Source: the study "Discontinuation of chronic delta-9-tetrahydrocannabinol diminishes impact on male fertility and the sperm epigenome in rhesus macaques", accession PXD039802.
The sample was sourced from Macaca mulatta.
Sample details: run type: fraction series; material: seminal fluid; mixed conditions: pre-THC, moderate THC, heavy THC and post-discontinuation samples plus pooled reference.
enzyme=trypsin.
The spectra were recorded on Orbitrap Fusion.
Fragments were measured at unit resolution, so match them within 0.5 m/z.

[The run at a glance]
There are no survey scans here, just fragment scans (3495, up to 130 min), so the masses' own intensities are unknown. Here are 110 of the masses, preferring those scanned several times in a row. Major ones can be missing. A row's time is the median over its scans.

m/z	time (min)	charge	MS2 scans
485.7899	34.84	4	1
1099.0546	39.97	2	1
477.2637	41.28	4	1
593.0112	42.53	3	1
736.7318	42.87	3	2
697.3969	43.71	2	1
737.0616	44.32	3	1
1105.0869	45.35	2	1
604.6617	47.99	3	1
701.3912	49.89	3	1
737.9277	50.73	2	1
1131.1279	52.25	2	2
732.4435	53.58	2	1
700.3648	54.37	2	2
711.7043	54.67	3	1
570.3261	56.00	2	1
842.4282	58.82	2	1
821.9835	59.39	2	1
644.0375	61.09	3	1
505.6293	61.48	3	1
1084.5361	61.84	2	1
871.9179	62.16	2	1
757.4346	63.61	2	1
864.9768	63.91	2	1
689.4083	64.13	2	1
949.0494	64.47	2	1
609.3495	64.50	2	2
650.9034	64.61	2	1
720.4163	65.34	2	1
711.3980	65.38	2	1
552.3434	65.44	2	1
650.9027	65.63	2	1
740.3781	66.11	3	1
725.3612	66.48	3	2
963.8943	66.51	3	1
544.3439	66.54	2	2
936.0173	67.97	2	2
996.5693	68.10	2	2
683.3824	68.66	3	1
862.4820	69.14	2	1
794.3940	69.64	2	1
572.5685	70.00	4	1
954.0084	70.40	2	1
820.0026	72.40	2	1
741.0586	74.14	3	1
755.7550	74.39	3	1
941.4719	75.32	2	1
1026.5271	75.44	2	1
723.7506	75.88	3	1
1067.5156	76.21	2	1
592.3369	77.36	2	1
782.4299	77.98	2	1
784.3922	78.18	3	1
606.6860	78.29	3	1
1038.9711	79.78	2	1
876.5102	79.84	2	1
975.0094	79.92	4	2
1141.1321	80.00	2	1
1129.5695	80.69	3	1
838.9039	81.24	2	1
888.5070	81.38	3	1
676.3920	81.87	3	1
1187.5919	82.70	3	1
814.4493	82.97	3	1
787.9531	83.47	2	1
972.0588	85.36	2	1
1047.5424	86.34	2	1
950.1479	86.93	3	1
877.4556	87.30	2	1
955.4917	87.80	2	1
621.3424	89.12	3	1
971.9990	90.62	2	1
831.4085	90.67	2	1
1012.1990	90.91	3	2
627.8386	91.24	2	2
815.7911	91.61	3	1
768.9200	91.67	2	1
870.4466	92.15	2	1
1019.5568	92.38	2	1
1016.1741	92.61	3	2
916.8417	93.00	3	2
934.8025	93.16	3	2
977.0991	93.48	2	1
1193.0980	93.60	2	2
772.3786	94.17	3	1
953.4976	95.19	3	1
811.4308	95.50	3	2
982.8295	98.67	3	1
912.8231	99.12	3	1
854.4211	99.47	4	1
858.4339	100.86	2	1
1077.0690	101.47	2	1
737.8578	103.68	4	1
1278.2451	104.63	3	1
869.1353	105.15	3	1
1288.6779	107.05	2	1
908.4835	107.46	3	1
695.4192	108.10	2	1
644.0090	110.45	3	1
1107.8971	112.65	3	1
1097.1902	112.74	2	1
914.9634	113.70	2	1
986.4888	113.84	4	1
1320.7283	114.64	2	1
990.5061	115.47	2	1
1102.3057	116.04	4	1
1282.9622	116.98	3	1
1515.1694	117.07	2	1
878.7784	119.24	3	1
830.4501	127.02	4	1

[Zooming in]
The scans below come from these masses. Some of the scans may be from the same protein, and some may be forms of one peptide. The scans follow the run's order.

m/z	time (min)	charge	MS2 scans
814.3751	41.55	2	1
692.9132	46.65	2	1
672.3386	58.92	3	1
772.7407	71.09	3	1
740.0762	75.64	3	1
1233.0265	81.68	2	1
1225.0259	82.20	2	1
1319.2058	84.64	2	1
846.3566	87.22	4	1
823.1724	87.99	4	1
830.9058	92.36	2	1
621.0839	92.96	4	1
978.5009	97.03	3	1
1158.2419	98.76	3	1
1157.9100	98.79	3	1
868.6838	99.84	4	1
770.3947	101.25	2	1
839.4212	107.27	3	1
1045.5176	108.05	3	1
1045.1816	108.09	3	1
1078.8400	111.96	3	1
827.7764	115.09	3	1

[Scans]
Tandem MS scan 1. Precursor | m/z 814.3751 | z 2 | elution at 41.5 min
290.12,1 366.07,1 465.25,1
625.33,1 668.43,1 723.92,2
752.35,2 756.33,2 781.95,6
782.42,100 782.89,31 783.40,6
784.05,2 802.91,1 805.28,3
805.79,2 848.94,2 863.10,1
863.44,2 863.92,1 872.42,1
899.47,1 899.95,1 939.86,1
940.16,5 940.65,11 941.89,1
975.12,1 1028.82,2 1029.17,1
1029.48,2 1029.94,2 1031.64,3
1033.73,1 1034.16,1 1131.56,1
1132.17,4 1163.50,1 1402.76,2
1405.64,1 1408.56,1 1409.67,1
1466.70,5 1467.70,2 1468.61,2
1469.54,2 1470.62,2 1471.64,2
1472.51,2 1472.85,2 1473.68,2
First choice: (+304.21)-C(+57.02)C(+57.02)MGM(+15.99)C(+57.02)GK(+304.21)
Confidence in the match: fairly confident, 90%
Not ruled out: nothing close
Fragment annotation:
  805.28 precursor-H2O++

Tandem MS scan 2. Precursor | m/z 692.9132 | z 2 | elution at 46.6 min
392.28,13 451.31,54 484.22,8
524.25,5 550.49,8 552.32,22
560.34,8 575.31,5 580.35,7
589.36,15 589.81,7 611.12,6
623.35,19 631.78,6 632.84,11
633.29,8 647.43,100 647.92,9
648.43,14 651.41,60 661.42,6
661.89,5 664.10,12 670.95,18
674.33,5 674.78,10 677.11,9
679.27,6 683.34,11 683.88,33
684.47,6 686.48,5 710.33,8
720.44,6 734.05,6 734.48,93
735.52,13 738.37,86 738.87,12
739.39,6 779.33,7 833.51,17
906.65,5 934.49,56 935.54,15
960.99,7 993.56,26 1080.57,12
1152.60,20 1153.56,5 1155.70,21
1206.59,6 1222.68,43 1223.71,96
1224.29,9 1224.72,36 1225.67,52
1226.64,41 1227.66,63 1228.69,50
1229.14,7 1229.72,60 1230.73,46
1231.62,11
First choice: (+304.21)-SC(+57.02)VSPVK(+304.21)
Confidence in the match: confident, 99%
Not ruled out: nothing close
Fragment annotation:
  392.28 b1+
  451.31 y1+
  524.25 a2+
  550.49 y2+
  552.32 b2+
  623.35 a3+
  633.29 b3-H2O+
  647.43 y3+
  651.41 b3+
  683.88 precursor-H2O++
  710.33 a4+
  720.44 b4-H2O+
  734.48 y4+
  735.52 y4+ iso1
  738.37 b4+
  833.51 y5+
  934.49 b6+
  935.54 b6+ iso1
  993.56 y6+

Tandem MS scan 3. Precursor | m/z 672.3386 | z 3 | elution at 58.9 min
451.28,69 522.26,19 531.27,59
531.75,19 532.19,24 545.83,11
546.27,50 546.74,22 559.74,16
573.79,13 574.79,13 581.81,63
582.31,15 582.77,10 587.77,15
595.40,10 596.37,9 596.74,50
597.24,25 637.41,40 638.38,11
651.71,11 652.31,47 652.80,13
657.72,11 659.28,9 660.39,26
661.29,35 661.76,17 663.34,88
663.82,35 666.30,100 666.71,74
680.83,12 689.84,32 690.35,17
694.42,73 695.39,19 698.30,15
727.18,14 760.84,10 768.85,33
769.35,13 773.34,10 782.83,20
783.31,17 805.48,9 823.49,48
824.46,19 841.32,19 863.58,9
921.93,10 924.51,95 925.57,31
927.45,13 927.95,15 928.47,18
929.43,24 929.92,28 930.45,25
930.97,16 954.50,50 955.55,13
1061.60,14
First choice: (+304.21)-C(+57.02)N(+0.98)TC(+57.02)IHTEGWK(+304.21)
Confidence in the match: fairly confident, 95%
Not ruled out: nothing close
Fragment annotation:
  451.28 y1+
  531.27 y6++
  546.27 b6++
  587.77 y7++ or b7-H2O++
  596.74 b7++
  637.41 y2+
  638.38 y2+ iso1
  661.29 b8++
  663.34 b3-H2O+
  666.30 precursor-H2O+++
  689.84 b9++
  694.42 y3+
  695.39 y3+ iso1
  782.83 b10++
  805.48 y4-H2O+
  823.49 y4+
  824.46 y4+ iso1
  841.32 b4+
  924.51 y5+
  925.57 y5+ iso1
  954.50 b5+
  955.55 b5+ iso1
  1061.60 y6+

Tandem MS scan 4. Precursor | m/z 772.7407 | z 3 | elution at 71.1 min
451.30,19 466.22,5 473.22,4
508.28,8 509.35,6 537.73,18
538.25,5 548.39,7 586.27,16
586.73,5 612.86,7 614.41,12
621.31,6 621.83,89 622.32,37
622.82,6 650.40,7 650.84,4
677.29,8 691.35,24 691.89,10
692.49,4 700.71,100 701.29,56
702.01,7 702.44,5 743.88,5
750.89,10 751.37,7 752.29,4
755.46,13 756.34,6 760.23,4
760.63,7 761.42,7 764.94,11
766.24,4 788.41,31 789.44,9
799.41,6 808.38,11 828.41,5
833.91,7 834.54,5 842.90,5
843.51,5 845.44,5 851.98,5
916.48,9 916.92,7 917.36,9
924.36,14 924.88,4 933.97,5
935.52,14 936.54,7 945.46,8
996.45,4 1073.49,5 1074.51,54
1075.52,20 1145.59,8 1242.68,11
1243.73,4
First choice: (+304.21)-GHESTEEPPLFSSYK(+304.21)
Confidence in the match: confident, 99%
Not ruled out: nothing close
Fragment annotation:
  451.30 y1+
  473.22 b6++
  537.73 b7++
  586.27 b8++
  614.41 y2+
  621.83 y8++
  691.35 b10++
  701.29 y3+
  750.89 y10++
  764.94 b11++
  788.41 y4+
  789.44 y4+ iso1
  808.38 b12++
  851.98 b13++
  924.36 b14-H2O++
  935.52 y5+
  936.54 y5+ iso1
  945.46 b6+
  1074.51 b7+
  1075.52 b7+ iso1
  1145.59 y7+
  1242.68 y8+
  1243.73 y8+ iso1

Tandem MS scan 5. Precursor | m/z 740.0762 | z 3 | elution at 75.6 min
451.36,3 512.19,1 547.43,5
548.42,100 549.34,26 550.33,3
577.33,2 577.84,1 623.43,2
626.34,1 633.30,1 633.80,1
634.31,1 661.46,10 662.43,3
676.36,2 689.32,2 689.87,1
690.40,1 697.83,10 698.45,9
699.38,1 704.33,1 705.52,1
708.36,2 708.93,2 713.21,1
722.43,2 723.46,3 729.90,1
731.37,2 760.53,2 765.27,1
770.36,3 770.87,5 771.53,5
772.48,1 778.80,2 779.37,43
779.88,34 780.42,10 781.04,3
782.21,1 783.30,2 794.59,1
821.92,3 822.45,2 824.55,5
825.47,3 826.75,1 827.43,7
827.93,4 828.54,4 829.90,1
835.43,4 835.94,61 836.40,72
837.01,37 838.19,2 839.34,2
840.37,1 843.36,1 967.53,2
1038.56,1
First choice: (+304.21)-ELEYQANNQYIPK(+304.21)
Confidence in the match: confident, 99%
Not ruled out: nothing close
Fragment annotation:
  451.36 y1+
  547.43 b2+
  548.42 y2+
  549.34 y2+ iso1
  661.46 y3+
  662.43 y3+ iso1
  697.83 b9++
  770.36 b10-H2O++
  779.37 b10++
  824.55 y4+
  825.47 y4+ iso1
  835.94 b11++
  839.34 b4+
  840.37 b4+ iso1
  967.53 b5+

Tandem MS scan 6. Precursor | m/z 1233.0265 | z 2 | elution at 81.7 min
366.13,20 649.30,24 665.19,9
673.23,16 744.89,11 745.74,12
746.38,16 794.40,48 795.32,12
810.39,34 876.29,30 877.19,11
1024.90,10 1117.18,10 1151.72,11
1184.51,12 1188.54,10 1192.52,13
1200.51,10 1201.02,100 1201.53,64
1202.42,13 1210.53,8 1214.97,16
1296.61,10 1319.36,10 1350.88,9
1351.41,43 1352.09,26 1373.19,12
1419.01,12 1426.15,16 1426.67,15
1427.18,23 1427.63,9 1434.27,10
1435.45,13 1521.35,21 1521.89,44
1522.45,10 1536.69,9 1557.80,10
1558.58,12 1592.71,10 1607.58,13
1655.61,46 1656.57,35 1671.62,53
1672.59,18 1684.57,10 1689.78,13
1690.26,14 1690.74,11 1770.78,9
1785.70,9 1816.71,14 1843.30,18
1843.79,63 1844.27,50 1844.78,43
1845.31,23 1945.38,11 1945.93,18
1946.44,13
First choice: (+304.21)-MMLNPPNYC(+57.02)EM(+15.99)DGQC(+57.02)ER
Confidence in the match: tentative, 45%
Not ruled out: (+304.21)-M(+15.99)MLNPPNYC(+57.02)EMDGQC(+57.02)ER [doubtful, 25%]; (+304.21)-MM(+15.99)LNPPNYC(+57.02)EMDGQC(+57.02)ER [doubtful, 5%]
Fragment annotation (best match):
  649.30 y5+
  746.38 y6-H2O+
  794.40 b4+
  795.32 b4+ iso1
  1200.51 y9+
  1536.69 b10-H2O+
  1671.62 y13+
  1672.59 y13+ iso1
  1785.70 y14+
  1816.71 b12+

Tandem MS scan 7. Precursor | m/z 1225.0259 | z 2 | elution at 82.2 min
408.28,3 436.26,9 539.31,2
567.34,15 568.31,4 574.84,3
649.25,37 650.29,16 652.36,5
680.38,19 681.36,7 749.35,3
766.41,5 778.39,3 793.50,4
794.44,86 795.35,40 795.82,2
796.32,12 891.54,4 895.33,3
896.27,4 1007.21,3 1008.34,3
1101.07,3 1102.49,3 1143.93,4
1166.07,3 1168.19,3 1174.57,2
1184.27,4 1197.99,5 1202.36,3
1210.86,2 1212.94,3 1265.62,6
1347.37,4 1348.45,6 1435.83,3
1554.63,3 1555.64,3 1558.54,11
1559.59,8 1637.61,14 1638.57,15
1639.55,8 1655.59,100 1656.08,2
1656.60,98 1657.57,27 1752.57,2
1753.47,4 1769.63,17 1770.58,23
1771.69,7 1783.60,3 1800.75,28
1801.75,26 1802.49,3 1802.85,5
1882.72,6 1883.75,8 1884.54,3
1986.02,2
First choice: (+304.21)-MMLNPPNYC(+57.02)EMDGQC(+57.02)ER
Confidence in the match: confident, 99%
Not ruled out: nothing close
Fragment annotation:
  408.28 a1+
  436.26 b1+
  539.31 a2+
  567.34 b2+
  568.31 b2+ iso1
  649.25 y5+
  650.29 y5+ iso1
  652.36 a3+
  680.38 b3+
  681.36 b3+ iso1
  766.41 a4+
  794.44 b4+
  795.35 b4+ iso1
  891.54 b5+
  895.33 y7+
  1102.49 b7+
  1184.27 y9+
  1265.62 b8+
  1347.37 y10+
  1554.63 b10+
  1555.64 b10+ iso1
  1558.54 y12+
  1559.59 y12+ iso1
  1637.61 y13-H2O+
  1638.57 y13-NH3+
  1639.55 y13-NH3+ iso1
  1655.59 y13+
  1752.57 y14-NH3+
  1769.63 y14+
  1800.75 b12+
  1801.75 b12+ iso1
  1882.72 y15+
  1883.75 y15+ iso1

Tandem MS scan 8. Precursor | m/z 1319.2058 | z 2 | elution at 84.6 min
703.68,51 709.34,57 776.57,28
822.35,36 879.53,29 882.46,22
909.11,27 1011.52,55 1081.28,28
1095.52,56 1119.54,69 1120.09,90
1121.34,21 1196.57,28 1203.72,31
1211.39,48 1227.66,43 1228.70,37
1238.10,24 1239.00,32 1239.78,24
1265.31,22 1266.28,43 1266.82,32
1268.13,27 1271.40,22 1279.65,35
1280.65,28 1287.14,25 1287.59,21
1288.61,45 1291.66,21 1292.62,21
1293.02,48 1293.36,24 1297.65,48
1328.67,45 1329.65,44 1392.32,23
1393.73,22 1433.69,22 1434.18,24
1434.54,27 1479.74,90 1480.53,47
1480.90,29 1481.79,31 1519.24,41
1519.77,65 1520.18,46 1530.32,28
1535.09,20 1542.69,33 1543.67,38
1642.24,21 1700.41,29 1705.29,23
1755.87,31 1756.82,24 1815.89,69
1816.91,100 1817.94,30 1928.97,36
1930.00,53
First choice: (+304.21)-FQELGSETLTSEEFQK(+304.21)R
Confidence in the match: confident, 99%
Not ruled out: nothing close
Fragment annotation:
  709.34 b3+
  822.35 b4+
  879.53 b5+
  882.46 y4+
  1011.52 y5+
  1095.52 b7+
  1196.57 b8+
  1227.66 y7+
  1228.70 y7+ iso1
  1291.66 b9-H2O+
  1328.67 y8+
  1329.65 y8+ iso1
  1393.73 b10-NH3+
  1479.74 b11-H2O+
  1542.69 y10+
  1543.67 y10+ iso1
  1755.87 b13+
  1756.82 b13+ iso1
  1815.89 y13+
  1928.97 y14+
  1930.00 y14+ iso1

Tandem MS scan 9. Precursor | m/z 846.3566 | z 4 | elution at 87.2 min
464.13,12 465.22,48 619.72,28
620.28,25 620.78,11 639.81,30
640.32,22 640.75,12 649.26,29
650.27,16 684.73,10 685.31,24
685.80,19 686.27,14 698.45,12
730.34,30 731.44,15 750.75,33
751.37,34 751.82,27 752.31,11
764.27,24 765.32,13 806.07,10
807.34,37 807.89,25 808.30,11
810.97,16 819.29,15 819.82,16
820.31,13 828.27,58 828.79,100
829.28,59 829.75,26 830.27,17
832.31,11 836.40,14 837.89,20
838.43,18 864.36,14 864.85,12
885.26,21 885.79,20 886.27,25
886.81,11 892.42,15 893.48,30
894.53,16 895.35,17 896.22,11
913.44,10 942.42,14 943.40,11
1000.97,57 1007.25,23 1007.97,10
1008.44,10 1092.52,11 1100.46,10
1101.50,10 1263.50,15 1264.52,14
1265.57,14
First choice: (+304.21)-C(+57.02)PPAYGQC(+57.02)MMLNPPNYC(+57.02)EMDGQC(+57.02)ER
Confidence in the match: fairly confident, 90%
Not ruled out: nothing close
Fragment annotation:
  464.13 y3+
  465.22 b1+
  649.26 y5+
  650.27 y5+ iso1
  730.34 b4+
  731.44 b4+ iso1
  764.27 y6+
  765.32 y6+ iso1
  807.34 b11++
  828.79 y13++
  864.36 b12++
  885.26 y14++
  893.48 b5+
  894.53 b5+ iso1
  895.35 y7+
  896.22 y7+ iso1

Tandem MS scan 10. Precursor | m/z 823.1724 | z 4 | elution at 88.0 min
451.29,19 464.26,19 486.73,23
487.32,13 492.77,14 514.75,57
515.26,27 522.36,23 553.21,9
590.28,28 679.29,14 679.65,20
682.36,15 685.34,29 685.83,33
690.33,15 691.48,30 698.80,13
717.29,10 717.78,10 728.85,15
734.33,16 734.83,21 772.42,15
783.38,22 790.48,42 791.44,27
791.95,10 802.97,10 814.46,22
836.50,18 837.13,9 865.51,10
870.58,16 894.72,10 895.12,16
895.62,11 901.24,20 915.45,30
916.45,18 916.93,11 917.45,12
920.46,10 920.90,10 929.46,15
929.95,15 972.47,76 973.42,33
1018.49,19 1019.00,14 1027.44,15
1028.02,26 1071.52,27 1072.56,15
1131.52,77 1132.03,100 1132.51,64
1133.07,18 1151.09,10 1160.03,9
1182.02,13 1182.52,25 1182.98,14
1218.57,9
First choice: (+304.21)-AVDTVHTPEAAANFELTFVGPQHAGSYR
Confidence in the match: confident, 99%
Not ruled out: nothing close
Fragment annotation:
  464.26 y4-H2O+ or b6++
  514.75 b7++
  553.21 y5+
  590.28 b3+
  690.33 y6+
  691.48 b4+
  772.42 b5-H2O+ or y14-H2O++
  790.48 b5+
  915.45 y8+
  916.45 y8+ iso1
  929.46 b15++
  972.47 y9+
  973.42 y9+ iso1
  1018.49 y19++
  1071.52 y10+
  1072.56 y10+ iso1
  1132.03 y21++
  1182.02 y22++
  1218.57 y11+

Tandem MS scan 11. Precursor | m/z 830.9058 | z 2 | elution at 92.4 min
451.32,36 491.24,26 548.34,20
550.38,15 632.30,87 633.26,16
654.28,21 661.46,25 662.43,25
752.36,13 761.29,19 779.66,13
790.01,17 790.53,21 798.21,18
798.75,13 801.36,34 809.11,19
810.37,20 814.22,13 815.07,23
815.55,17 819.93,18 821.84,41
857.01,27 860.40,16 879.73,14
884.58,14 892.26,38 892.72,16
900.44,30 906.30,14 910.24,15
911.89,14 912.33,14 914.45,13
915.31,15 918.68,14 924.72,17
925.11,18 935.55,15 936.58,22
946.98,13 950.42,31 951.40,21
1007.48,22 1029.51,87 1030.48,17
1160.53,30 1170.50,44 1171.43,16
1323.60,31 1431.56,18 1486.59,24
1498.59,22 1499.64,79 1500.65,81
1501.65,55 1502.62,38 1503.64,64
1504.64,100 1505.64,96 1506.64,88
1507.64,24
First choice: (+304.21)-GEYFVEMYYR
Confidence in the match: confident, 99%
Not ruled out: nothing close
Fragment annotation:
  491.24 b2+
  632.30 y4+
  633.26 y4+ iso1
  654.28 b3+
  761.29 y5+
  801.36 b4+
  821.84 precursor-H2O++
  860.40 y6+
  900.44 b5+
  1007.48 y7+
  1029.51 b6+
  1030.48 b6+ iso1
  1160.53 b7+
  1170.50 y8+
  1171.43 y8+ iso1
  1323.60 b8+
  1486.59 b9+

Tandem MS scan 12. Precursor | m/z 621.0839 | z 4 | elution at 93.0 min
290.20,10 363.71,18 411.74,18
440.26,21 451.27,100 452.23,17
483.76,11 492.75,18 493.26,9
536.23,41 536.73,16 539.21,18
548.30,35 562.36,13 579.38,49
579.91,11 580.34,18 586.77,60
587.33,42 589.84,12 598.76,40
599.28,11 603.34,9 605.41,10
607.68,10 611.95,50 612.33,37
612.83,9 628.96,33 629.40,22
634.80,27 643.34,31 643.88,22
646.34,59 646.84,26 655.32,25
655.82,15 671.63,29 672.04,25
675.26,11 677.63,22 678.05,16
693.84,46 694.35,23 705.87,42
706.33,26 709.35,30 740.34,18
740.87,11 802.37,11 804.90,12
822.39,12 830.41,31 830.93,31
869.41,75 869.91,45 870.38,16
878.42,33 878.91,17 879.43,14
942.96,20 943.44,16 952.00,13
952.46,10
First choice: (+304.21)-FQELGSETLTSEEFQK(+304.21)
Confidence in the match: confident, 99%
Not ruled out: nothing close
Fragment annotation:
  451.27 y1+
  536.23 y6++
  562.36 b2-H2O+ or y2-NH3+
  579.38 y2+
  586.77 y7++
  598.76 b8++
  643.34 y8++
  646.34 b9-H2O++
  655.32 b9++
  693.84 y9++
  705.87 b10++
  709.35 b3+
  822.39 b4+
  830.41 y12++
  869.41 b13-H2O++
  878.42 b13++

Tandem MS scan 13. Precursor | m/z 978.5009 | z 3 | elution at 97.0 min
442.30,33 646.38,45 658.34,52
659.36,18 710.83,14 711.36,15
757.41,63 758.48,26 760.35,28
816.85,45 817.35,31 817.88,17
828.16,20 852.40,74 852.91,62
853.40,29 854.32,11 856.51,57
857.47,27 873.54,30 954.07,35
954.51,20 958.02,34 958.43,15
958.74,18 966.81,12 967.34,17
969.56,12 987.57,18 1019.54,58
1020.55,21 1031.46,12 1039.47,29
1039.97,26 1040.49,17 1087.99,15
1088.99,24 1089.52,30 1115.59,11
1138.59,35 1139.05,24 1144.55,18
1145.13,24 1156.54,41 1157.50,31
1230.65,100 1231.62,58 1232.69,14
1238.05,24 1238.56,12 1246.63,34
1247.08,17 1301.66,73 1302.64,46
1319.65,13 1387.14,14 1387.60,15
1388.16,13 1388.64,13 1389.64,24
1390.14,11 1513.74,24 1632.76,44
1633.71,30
First choice: (+304.21)-LLDNLNQDAPDTYHYVVSEPLGR
Confidence in the match: fairly confident, 90%
Not ruled out: nothing close
Fragment annotation:
  442.30 y4+
  646.38 b3+
  658.34 y6+
  659.36 y6+ iso1
  711.36 y12++
  757.41 y7+
  758.48 y7+ iso1
  760.35 b4+
  816.85 y14++
  852.40 y15++
  856.51 y8+
  857.47 y8+ iso1
  873.54 b5+
  958.02 b14++
  969.56 b6-H2O+
  987.57 b6+
  1019.54 y9+
  1020.55 y9+ iso1
  1039.47 b15++
  1087.99 y19++
  1089.52 b16++
  1115.59 b7+
  1138.59 b17++
  1144.55 y20++
  1156.54 y10+
  1157.50 y10+ iso1
  1230.65 b8+
  1231.62 b8+ iso1
  1246.63 b19++
  1301.66 b9+
  1302.64 b9+ iso1
  1319.65 y11+
  1513.74 b11+
  1632.76 y14+
  1633.71 y14+ iso1

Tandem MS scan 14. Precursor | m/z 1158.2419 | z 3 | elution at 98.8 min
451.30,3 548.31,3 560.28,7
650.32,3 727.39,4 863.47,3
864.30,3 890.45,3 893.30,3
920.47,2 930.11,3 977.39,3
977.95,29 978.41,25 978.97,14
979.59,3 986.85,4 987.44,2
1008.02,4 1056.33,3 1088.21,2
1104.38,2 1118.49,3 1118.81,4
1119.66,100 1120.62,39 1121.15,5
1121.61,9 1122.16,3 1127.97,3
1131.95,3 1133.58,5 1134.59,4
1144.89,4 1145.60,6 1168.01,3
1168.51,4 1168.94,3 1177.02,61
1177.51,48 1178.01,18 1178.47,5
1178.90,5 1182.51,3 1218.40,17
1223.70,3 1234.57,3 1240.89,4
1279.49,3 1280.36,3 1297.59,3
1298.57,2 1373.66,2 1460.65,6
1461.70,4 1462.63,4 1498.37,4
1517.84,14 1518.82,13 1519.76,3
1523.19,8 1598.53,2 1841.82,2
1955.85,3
First choice: (+304.21)-ESELC(+57.02)SSSIYHQNDPWDPPVVFEK(+304.21) as its M+1 isotope
Confidence in the match: leaning, 70%
Not ruled out: (+304.21)-ESELC(+57.02)SSSIYHQN(+0.98)DPWDPPVVFEK(+304.21) [doubtful, 10%]
Fragment annotation (best match):
  451.30 y1+
  650.32 b3+
  727.39 y3+
  863.47 b12++
  920.47 b13++
  977.95 b14++
  1088.21 y15++
  1119.66 y7+
  1120.62 y7+ iso1
  1144.89 y16++
  1168.01 b17-H2O++
  1177.02 b17++
  1234.57 y8+
  1297.59 b9+
  1298.57 b9+ iso1
  1460.65 b10+
  1461.70 b10+ iso1
  1517.84 y10+
  1518.82 y10+ iso1

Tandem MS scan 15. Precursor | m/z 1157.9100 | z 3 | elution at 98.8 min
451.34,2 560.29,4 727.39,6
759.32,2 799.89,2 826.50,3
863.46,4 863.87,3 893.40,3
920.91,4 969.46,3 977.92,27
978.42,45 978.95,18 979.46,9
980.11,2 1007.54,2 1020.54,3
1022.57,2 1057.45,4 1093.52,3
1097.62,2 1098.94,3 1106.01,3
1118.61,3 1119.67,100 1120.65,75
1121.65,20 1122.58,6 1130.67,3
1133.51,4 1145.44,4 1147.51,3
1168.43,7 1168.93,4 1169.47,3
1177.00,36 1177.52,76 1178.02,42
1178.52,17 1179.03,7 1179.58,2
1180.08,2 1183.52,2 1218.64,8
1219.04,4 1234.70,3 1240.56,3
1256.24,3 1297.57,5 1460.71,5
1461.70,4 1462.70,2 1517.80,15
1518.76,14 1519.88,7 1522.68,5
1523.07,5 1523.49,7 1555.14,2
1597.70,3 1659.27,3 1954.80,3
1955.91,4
First choice: (+304.21)-ESELC(+57.02)SSSIYHQNDPWDPPVVFEK(+304.21)
Confidence in the match: confident, 99%
Not ruled out: nothing close
Fragment annotation:
  451.34 y1+
  560.29 y7++
  727.39 y3+
  826.50 y4+
  863.46 b12++
  978.42 b14++
  1022.57 y6+
  1097.62 b7+
  1119.67 y7+
  1120.65 y7+ iso1
  1177.52 b17++
  1234.70 y8+
  1297.57 b9+
  1460.71 b10+
  1461.70 b10+ iso1
  1517.80 y10+
  1518.76 y10+ iso1
  1597.70 b11+
  1954.80 b14+
  1955.91 b14+ iso1

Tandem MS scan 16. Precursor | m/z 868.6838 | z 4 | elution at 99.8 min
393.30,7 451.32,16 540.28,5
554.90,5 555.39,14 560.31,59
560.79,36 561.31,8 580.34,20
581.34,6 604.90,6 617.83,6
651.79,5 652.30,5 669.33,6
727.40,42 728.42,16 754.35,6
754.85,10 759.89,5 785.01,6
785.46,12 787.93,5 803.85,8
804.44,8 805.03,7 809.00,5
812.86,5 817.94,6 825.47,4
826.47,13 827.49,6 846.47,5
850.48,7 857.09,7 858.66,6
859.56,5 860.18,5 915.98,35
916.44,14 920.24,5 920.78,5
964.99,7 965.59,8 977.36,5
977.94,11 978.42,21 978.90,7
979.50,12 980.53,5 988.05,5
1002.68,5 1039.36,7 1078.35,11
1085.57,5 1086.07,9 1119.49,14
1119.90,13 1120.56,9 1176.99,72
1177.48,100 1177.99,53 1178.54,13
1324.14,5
Same neutral mass as scan 15, in a different charge state. The peaks in common include that scan's b14++, b17++, y1+, y3+, y4+ and y7++.
First choice: (+304.21)-ESELC(+57.02)SSSIYHQNDPWDPPVVFEK(+304.21)
Confidence in the match: fairly confident, 90%
Not ruled out: nothing close
Fragment annotation:
  451.32 y1+
  560.31 y7++
  580.34 y2+
  581.34 y2+ iso1
  617.83 y8++
  727.40 y3+
  728.42 y3+ iso1
  826.47 y4+
  827.49 y4+ iso1
  977.94 b14++
  1119.49 b16++
  1177.48 b17++

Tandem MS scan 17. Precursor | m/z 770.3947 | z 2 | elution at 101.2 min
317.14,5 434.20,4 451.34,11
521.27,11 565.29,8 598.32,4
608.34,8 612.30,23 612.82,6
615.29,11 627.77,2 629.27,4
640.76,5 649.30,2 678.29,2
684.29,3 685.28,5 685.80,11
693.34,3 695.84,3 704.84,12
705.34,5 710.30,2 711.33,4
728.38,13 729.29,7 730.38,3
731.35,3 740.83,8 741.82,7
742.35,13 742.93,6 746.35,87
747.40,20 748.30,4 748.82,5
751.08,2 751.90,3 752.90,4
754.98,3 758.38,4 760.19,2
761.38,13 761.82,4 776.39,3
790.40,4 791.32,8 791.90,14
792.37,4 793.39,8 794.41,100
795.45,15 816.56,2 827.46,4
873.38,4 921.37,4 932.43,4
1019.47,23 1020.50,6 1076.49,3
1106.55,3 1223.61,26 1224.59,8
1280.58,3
First choice: (+304.21)-ESSWPQGFGQL
Confidence in the match: confident, 99%
Not ruled out: nothing close
Fragment annotation:
  317.14 y3+
  434.20 b1+
  521.27 y5+ or b2+
  608.34 b3+
  649.30 y6+
  728.38 y7-H2O+
  746.35 y7+
  747.40 y7+ iso1
  761.38 precursor-H2O++
  776.39 b4-H2O+
  794.41 b4+
  795.45 b4+ iso1
  873.38 b5-H2O+
  932.43 y8+
  1019.47 y9+ or b6+
  1076.49 b7+
  1106.55 y10+
  1223.61 b8+
  1224.59 b8+ iso1
  1280.58 b9+

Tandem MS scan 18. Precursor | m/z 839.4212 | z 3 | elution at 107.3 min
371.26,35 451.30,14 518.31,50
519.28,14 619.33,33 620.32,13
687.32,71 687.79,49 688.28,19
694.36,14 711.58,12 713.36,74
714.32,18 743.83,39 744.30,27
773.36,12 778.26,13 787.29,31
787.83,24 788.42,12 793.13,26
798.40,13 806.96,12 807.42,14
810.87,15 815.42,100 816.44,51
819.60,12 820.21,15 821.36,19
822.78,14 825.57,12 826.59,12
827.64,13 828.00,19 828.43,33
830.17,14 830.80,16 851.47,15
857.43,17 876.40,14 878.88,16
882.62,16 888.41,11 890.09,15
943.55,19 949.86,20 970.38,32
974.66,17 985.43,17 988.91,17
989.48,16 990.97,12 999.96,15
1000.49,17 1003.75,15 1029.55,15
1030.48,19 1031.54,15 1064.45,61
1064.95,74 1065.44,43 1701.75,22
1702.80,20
First choice: (+304.21)-EMEYIC(+57.02)NELSQPVTFPVR
Confidence in the match: confident, 99%
Not ruled out: nothing close
Fragment annotation:
  371.26 y3+
  518.31 y4+
  519.28 y4+ iso1
  619.33 y5+
  620.32 y5+ iso1
  687.32 b8++
  694.36 b3+
  743.83 b9++
  787.29 b10++
  798.40 y7-NH3+
  815.42 y7+
  816.44 y7+ iso1
  821.36 y14-H2O++
  830.80 y14++
  851.47 b11++
  857.43 b4+
  943.55 y8+
  949.86 b13++
  970.38 b5+
  990.97 b14-H2O++
  999.96 b14++
  1030.48 y9+
  1031.54 y9+ iso1
  1064.45 b15-H2O++
  1701.75 b11+
  1702.80 b11+ iso1

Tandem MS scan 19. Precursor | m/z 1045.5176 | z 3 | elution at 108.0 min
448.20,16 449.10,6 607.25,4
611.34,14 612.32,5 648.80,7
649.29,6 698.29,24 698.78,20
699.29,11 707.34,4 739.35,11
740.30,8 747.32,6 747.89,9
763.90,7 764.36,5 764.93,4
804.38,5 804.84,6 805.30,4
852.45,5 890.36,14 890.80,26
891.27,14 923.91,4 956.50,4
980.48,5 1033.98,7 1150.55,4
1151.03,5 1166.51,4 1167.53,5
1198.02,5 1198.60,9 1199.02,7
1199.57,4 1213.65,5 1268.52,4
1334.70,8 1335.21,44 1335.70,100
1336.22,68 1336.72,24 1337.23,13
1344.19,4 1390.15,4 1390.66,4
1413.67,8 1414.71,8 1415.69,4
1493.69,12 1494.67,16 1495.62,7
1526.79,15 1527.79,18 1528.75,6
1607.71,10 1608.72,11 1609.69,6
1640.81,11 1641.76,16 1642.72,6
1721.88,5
First choice: (+304.21)-GAFNFDQETVINPETGEQIQSWYR as its M+1 isotope
Confidence in the match: fairly confident, 85%
Not ruled out: nothing close
Fragment annotation:
  611.34 y4+
  612.32 y4+ iso1
  698.78 y11++
  739.35 y5+
  747.32 y12++
  804.84 y13++
  852.45 y6+
  956.50 b6+
  980.48 y7+
  1166.51 y9+
  1198.02 b19++
  1213.65 b8+
  1413.67 b10+
  1414.71 b10+ iso1
  1493.69 y12+
  1526.79 b11+
  1527.79 b11+ iso1
  1607.71 y13+
  1608.72 y13+ iso1
  1640.81 b12+

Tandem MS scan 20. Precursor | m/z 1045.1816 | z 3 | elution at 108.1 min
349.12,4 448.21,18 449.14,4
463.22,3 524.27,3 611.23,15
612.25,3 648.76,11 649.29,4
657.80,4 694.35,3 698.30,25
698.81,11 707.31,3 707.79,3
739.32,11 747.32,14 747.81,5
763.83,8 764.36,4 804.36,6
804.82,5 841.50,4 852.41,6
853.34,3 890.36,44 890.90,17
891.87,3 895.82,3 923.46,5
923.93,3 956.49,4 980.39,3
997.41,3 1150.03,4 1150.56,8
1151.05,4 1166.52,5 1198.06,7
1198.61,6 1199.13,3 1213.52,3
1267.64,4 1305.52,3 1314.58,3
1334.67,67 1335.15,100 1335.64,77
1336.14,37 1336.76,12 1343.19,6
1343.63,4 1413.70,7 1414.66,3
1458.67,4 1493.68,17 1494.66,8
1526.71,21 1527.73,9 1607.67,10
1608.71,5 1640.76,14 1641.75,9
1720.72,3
First choice: (+304.21)-GAFNFDQETVINPETGEQIQSWYR
Confidence in the match: confident, 99%
Not ruled out: nothing close
Fragment annotation:
  524.27 y3+
  611.23 y4+
  612.25 y4+ iso1
  694.35 b4+
  698.81 y11++
  739.32 y5+
  747.32 y12++
  763.83 b11++
  804.36 y13++
  841.50 b5+
  852.41 y6+
  853.34 y6+ iso1
  956.49 b6+
  980.39 y7+
  1166.52 y9+
  1198.06 b19++
  1213.52 b8+
  1267.64 y10+
  1305.52 b21++
  1314.58 b9+
  1413.70 b10+
  1414.66 b10+ iso1
  1493.68 y12+
  1494.66 y12+ iso1
  1526.71 b11+
  1527.73 b11+ iso1
  1607.67 y13+
  1608.71 y13+ iso1
  1640.76 b12+
  1641.75 b12+ iso1
  1720.72 y14+

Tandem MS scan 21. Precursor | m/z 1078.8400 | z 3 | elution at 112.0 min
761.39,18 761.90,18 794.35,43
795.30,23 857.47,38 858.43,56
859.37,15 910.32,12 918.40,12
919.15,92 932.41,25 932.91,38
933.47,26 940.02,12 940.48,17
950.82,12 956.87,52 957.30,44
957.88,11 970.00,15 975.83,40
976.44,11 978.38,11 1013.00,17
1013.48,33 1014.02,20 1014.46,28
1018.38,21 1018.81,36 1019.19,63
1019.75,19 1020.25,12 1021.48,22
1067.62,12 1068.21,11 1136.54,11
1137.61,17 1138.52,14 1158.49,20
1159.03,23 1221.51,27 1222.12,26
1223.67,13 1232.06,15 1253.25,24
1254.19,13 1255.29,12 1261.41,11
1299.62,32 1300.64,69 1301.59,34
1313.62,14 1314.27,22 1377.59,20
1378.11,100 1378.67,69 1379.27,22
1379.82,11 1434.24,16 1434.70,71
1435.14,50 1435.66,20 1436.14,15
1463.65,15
First choice: (+304.21)-ESSWPQGFGQLTQLGM(+15.99)EQHYELGEY
Confidence in the match: leaning, 75%
Not ruled out: nothing close
Fragment annotation:
  794.35 b4+
  795.30 b4+ iso1
  857.47 y14++
  910.32 y7+
  932.91 b14++
  1223.67 b8+
  1314.27 y22++
  1378.11 b21++
  1434.24 b22++

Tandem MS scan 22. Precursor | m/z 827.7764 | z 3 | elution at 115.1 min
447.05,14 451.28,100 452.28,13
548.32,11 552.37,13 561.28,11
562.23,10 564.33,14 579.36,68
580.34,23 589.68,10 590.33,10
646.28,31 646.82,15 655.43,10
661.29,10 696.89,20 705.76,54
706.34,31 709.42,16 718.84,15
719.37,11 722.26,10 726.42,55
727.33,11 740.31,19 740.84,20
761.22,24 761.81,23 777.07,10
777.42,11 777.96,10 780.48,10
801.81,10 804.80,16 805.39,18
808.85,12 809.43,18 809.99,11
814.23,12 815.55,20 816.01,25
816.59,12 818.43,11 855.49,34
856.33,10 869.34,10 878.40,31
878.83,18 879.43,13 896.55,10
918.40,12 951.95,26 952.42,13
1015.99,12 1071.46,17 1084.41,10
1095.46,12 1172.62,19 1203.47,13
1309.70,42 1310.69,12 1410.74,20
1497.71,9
The same neutral mass as scan 12, at another charge, but 22 min later. Shared peaks include scan 12's b3+, b9++, b10++, b13++, y1+ and y2+.
First choice: (+304.21)-FQELGSETLTSEEFQK(+304.21)
Confidence in the match: confident, 99%
Not ruled out: nothing close
Fragment annotation:
  451.28 y1+
  552.37 a2+
  579.36 y2+
  646.28 b9-H2O++
  655.43 b9++
  696.89 b10-H2O++
  705.76 b10++
  709.42 b3+
  726.42 y3+
  727.33 y3+ iso1
  801.81 y11++
  814.23 b12++
  855.49 y4+
  856.33 y4+ iso1
  878.40 b13++
  952.42 b14++
  1015.99 b15++ or y15++
  1071.46 y6+
  1172.62 y7+
  1309.70 b9+
  1310.69 b9+ iso1
  1410.74 b10+
  1497.71 b11+

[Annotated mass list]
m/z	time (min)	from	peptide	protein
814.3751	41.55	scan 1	(+304.21)-C(+57.02)C(+57.02)MGM(+15.99)C(+57.02)GK(+304.21)	SLPI
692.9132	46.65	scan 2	(+304.21)-SC(+57.02)VSPVK(+304.21)	SLPI
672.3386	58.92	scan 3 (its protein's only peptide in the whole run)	(+304.21)-C(+57.02)N(+0.98)TC(+57.02)IHTEGWK(+304.21)	PATE4 (rests on one peptide)
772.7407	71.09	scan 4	(+304.21)-GHESTEEPPLFSSYK(+304.21)	Amine oxidase (G7MNG0)
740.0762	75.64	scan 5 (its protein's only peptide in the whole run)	(+304.21)-ELEYQANNQYIPK(+304.21)	UXS1 (rests on one peptide)
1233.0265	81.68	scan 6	(+304.21)-MMLNPPNYC(+57.02)EM(+15.99)DGQC(+57.02)ER (only a guess)	SLPI, if the peptide is right
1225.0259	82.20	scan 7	(+304.21)-MMLNPPNYC(+57.02)EMDGQC(+57.02)ER	SLPI
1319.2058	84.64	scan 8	(+304.21)-FQELGSETLTSEEFQK(+304.21)R	ACP3
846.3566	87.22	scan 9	(+304.21)-C(+57.02)PPAYGQC(+57.02)MMLNPPNYC(+57.02)EMDGQC(+57.02)ER	SLPI
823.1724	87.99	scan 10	(+304.21)-AVDTVHTPEAAANFELTFVGPQHAGSYR	A1BG
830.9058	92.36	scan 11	(+304.21)-GEYFVEMYYR	ACP3
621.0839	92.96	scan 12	(+304.21)-FQELGSETLTSEEFQK(+304.21)	ACP3
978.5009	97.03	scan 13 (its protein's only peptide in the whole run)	(+304.21)-LLDNLNQDAPDTYHYVVSEPLGR	DNASE1 (rests on one peptide)
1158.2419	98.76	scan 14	(+304.21)-ESELC(+57.02)SSSIYHQNDPWDPPVVFEK(+304.21) as its M+1 isotope (uncertain)	Amine oxidase (G7MNG0)
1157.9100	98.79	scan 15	(+304.21)-ESELC(+57.02)SSSIYHQNDPWDPPVVFEK(+304.21)	Amine oxidase (G7MNG0)
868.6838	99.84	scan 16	(+304.21)-ESELC(+57.02)SSSIYHQNDPWDPPVVFEK(+304.21)	Amine oxidase (G7MNG0)
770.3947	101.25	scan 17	(+304.21)-ESSWPQGFGQL	ACP3
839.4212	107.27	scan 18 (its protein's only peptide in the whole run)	(+304.21)-EMEYIC(+57.02)NELSQPVTFPVR	FAM151B (rests on one peptide)
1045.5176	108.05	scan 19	(+304.21)-GAFNFDQETVINPETGEQIQSWYR as its M+1 isotope	DPP3
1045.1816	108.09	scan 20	(+304.21)-GAFNFDQETVINPETGEQIQSWYR	DPP3
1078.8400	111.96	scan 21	(+304.21)-ESSWPQGFGQLTQLGM(+15.99)EQHYELGEY (uncertain)	ACP3, if the peptide is right
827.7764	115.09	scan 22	(+304.21)-FQELGSETLTSEEFQK(+304.21)	ACP3

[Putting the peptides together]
- Scans 1, 2, 7 and 9: 4 peptides of WAP four-disulfide core domain protein 5 (SLPI, A0A5F7ZQ54). These scans cover residues 89-113 and 117-131 of its 132 residues. Scan 6 may belong here too.
- Scans 4, 14, 15 and 16: 2 peptides of Amine oxidase (EGK_14339, G7MNG0). These scans cover residues 276-290 and 633-656 of its 755 residues.
- Scans 8, 11, 12, 17 and 22: 4 peptides of acid phosphatase (ACP3, F7FVP6). These scans cover residues 60-70, 164-180 and 323-332 of its 418 residues. Scan 21 may belong here too.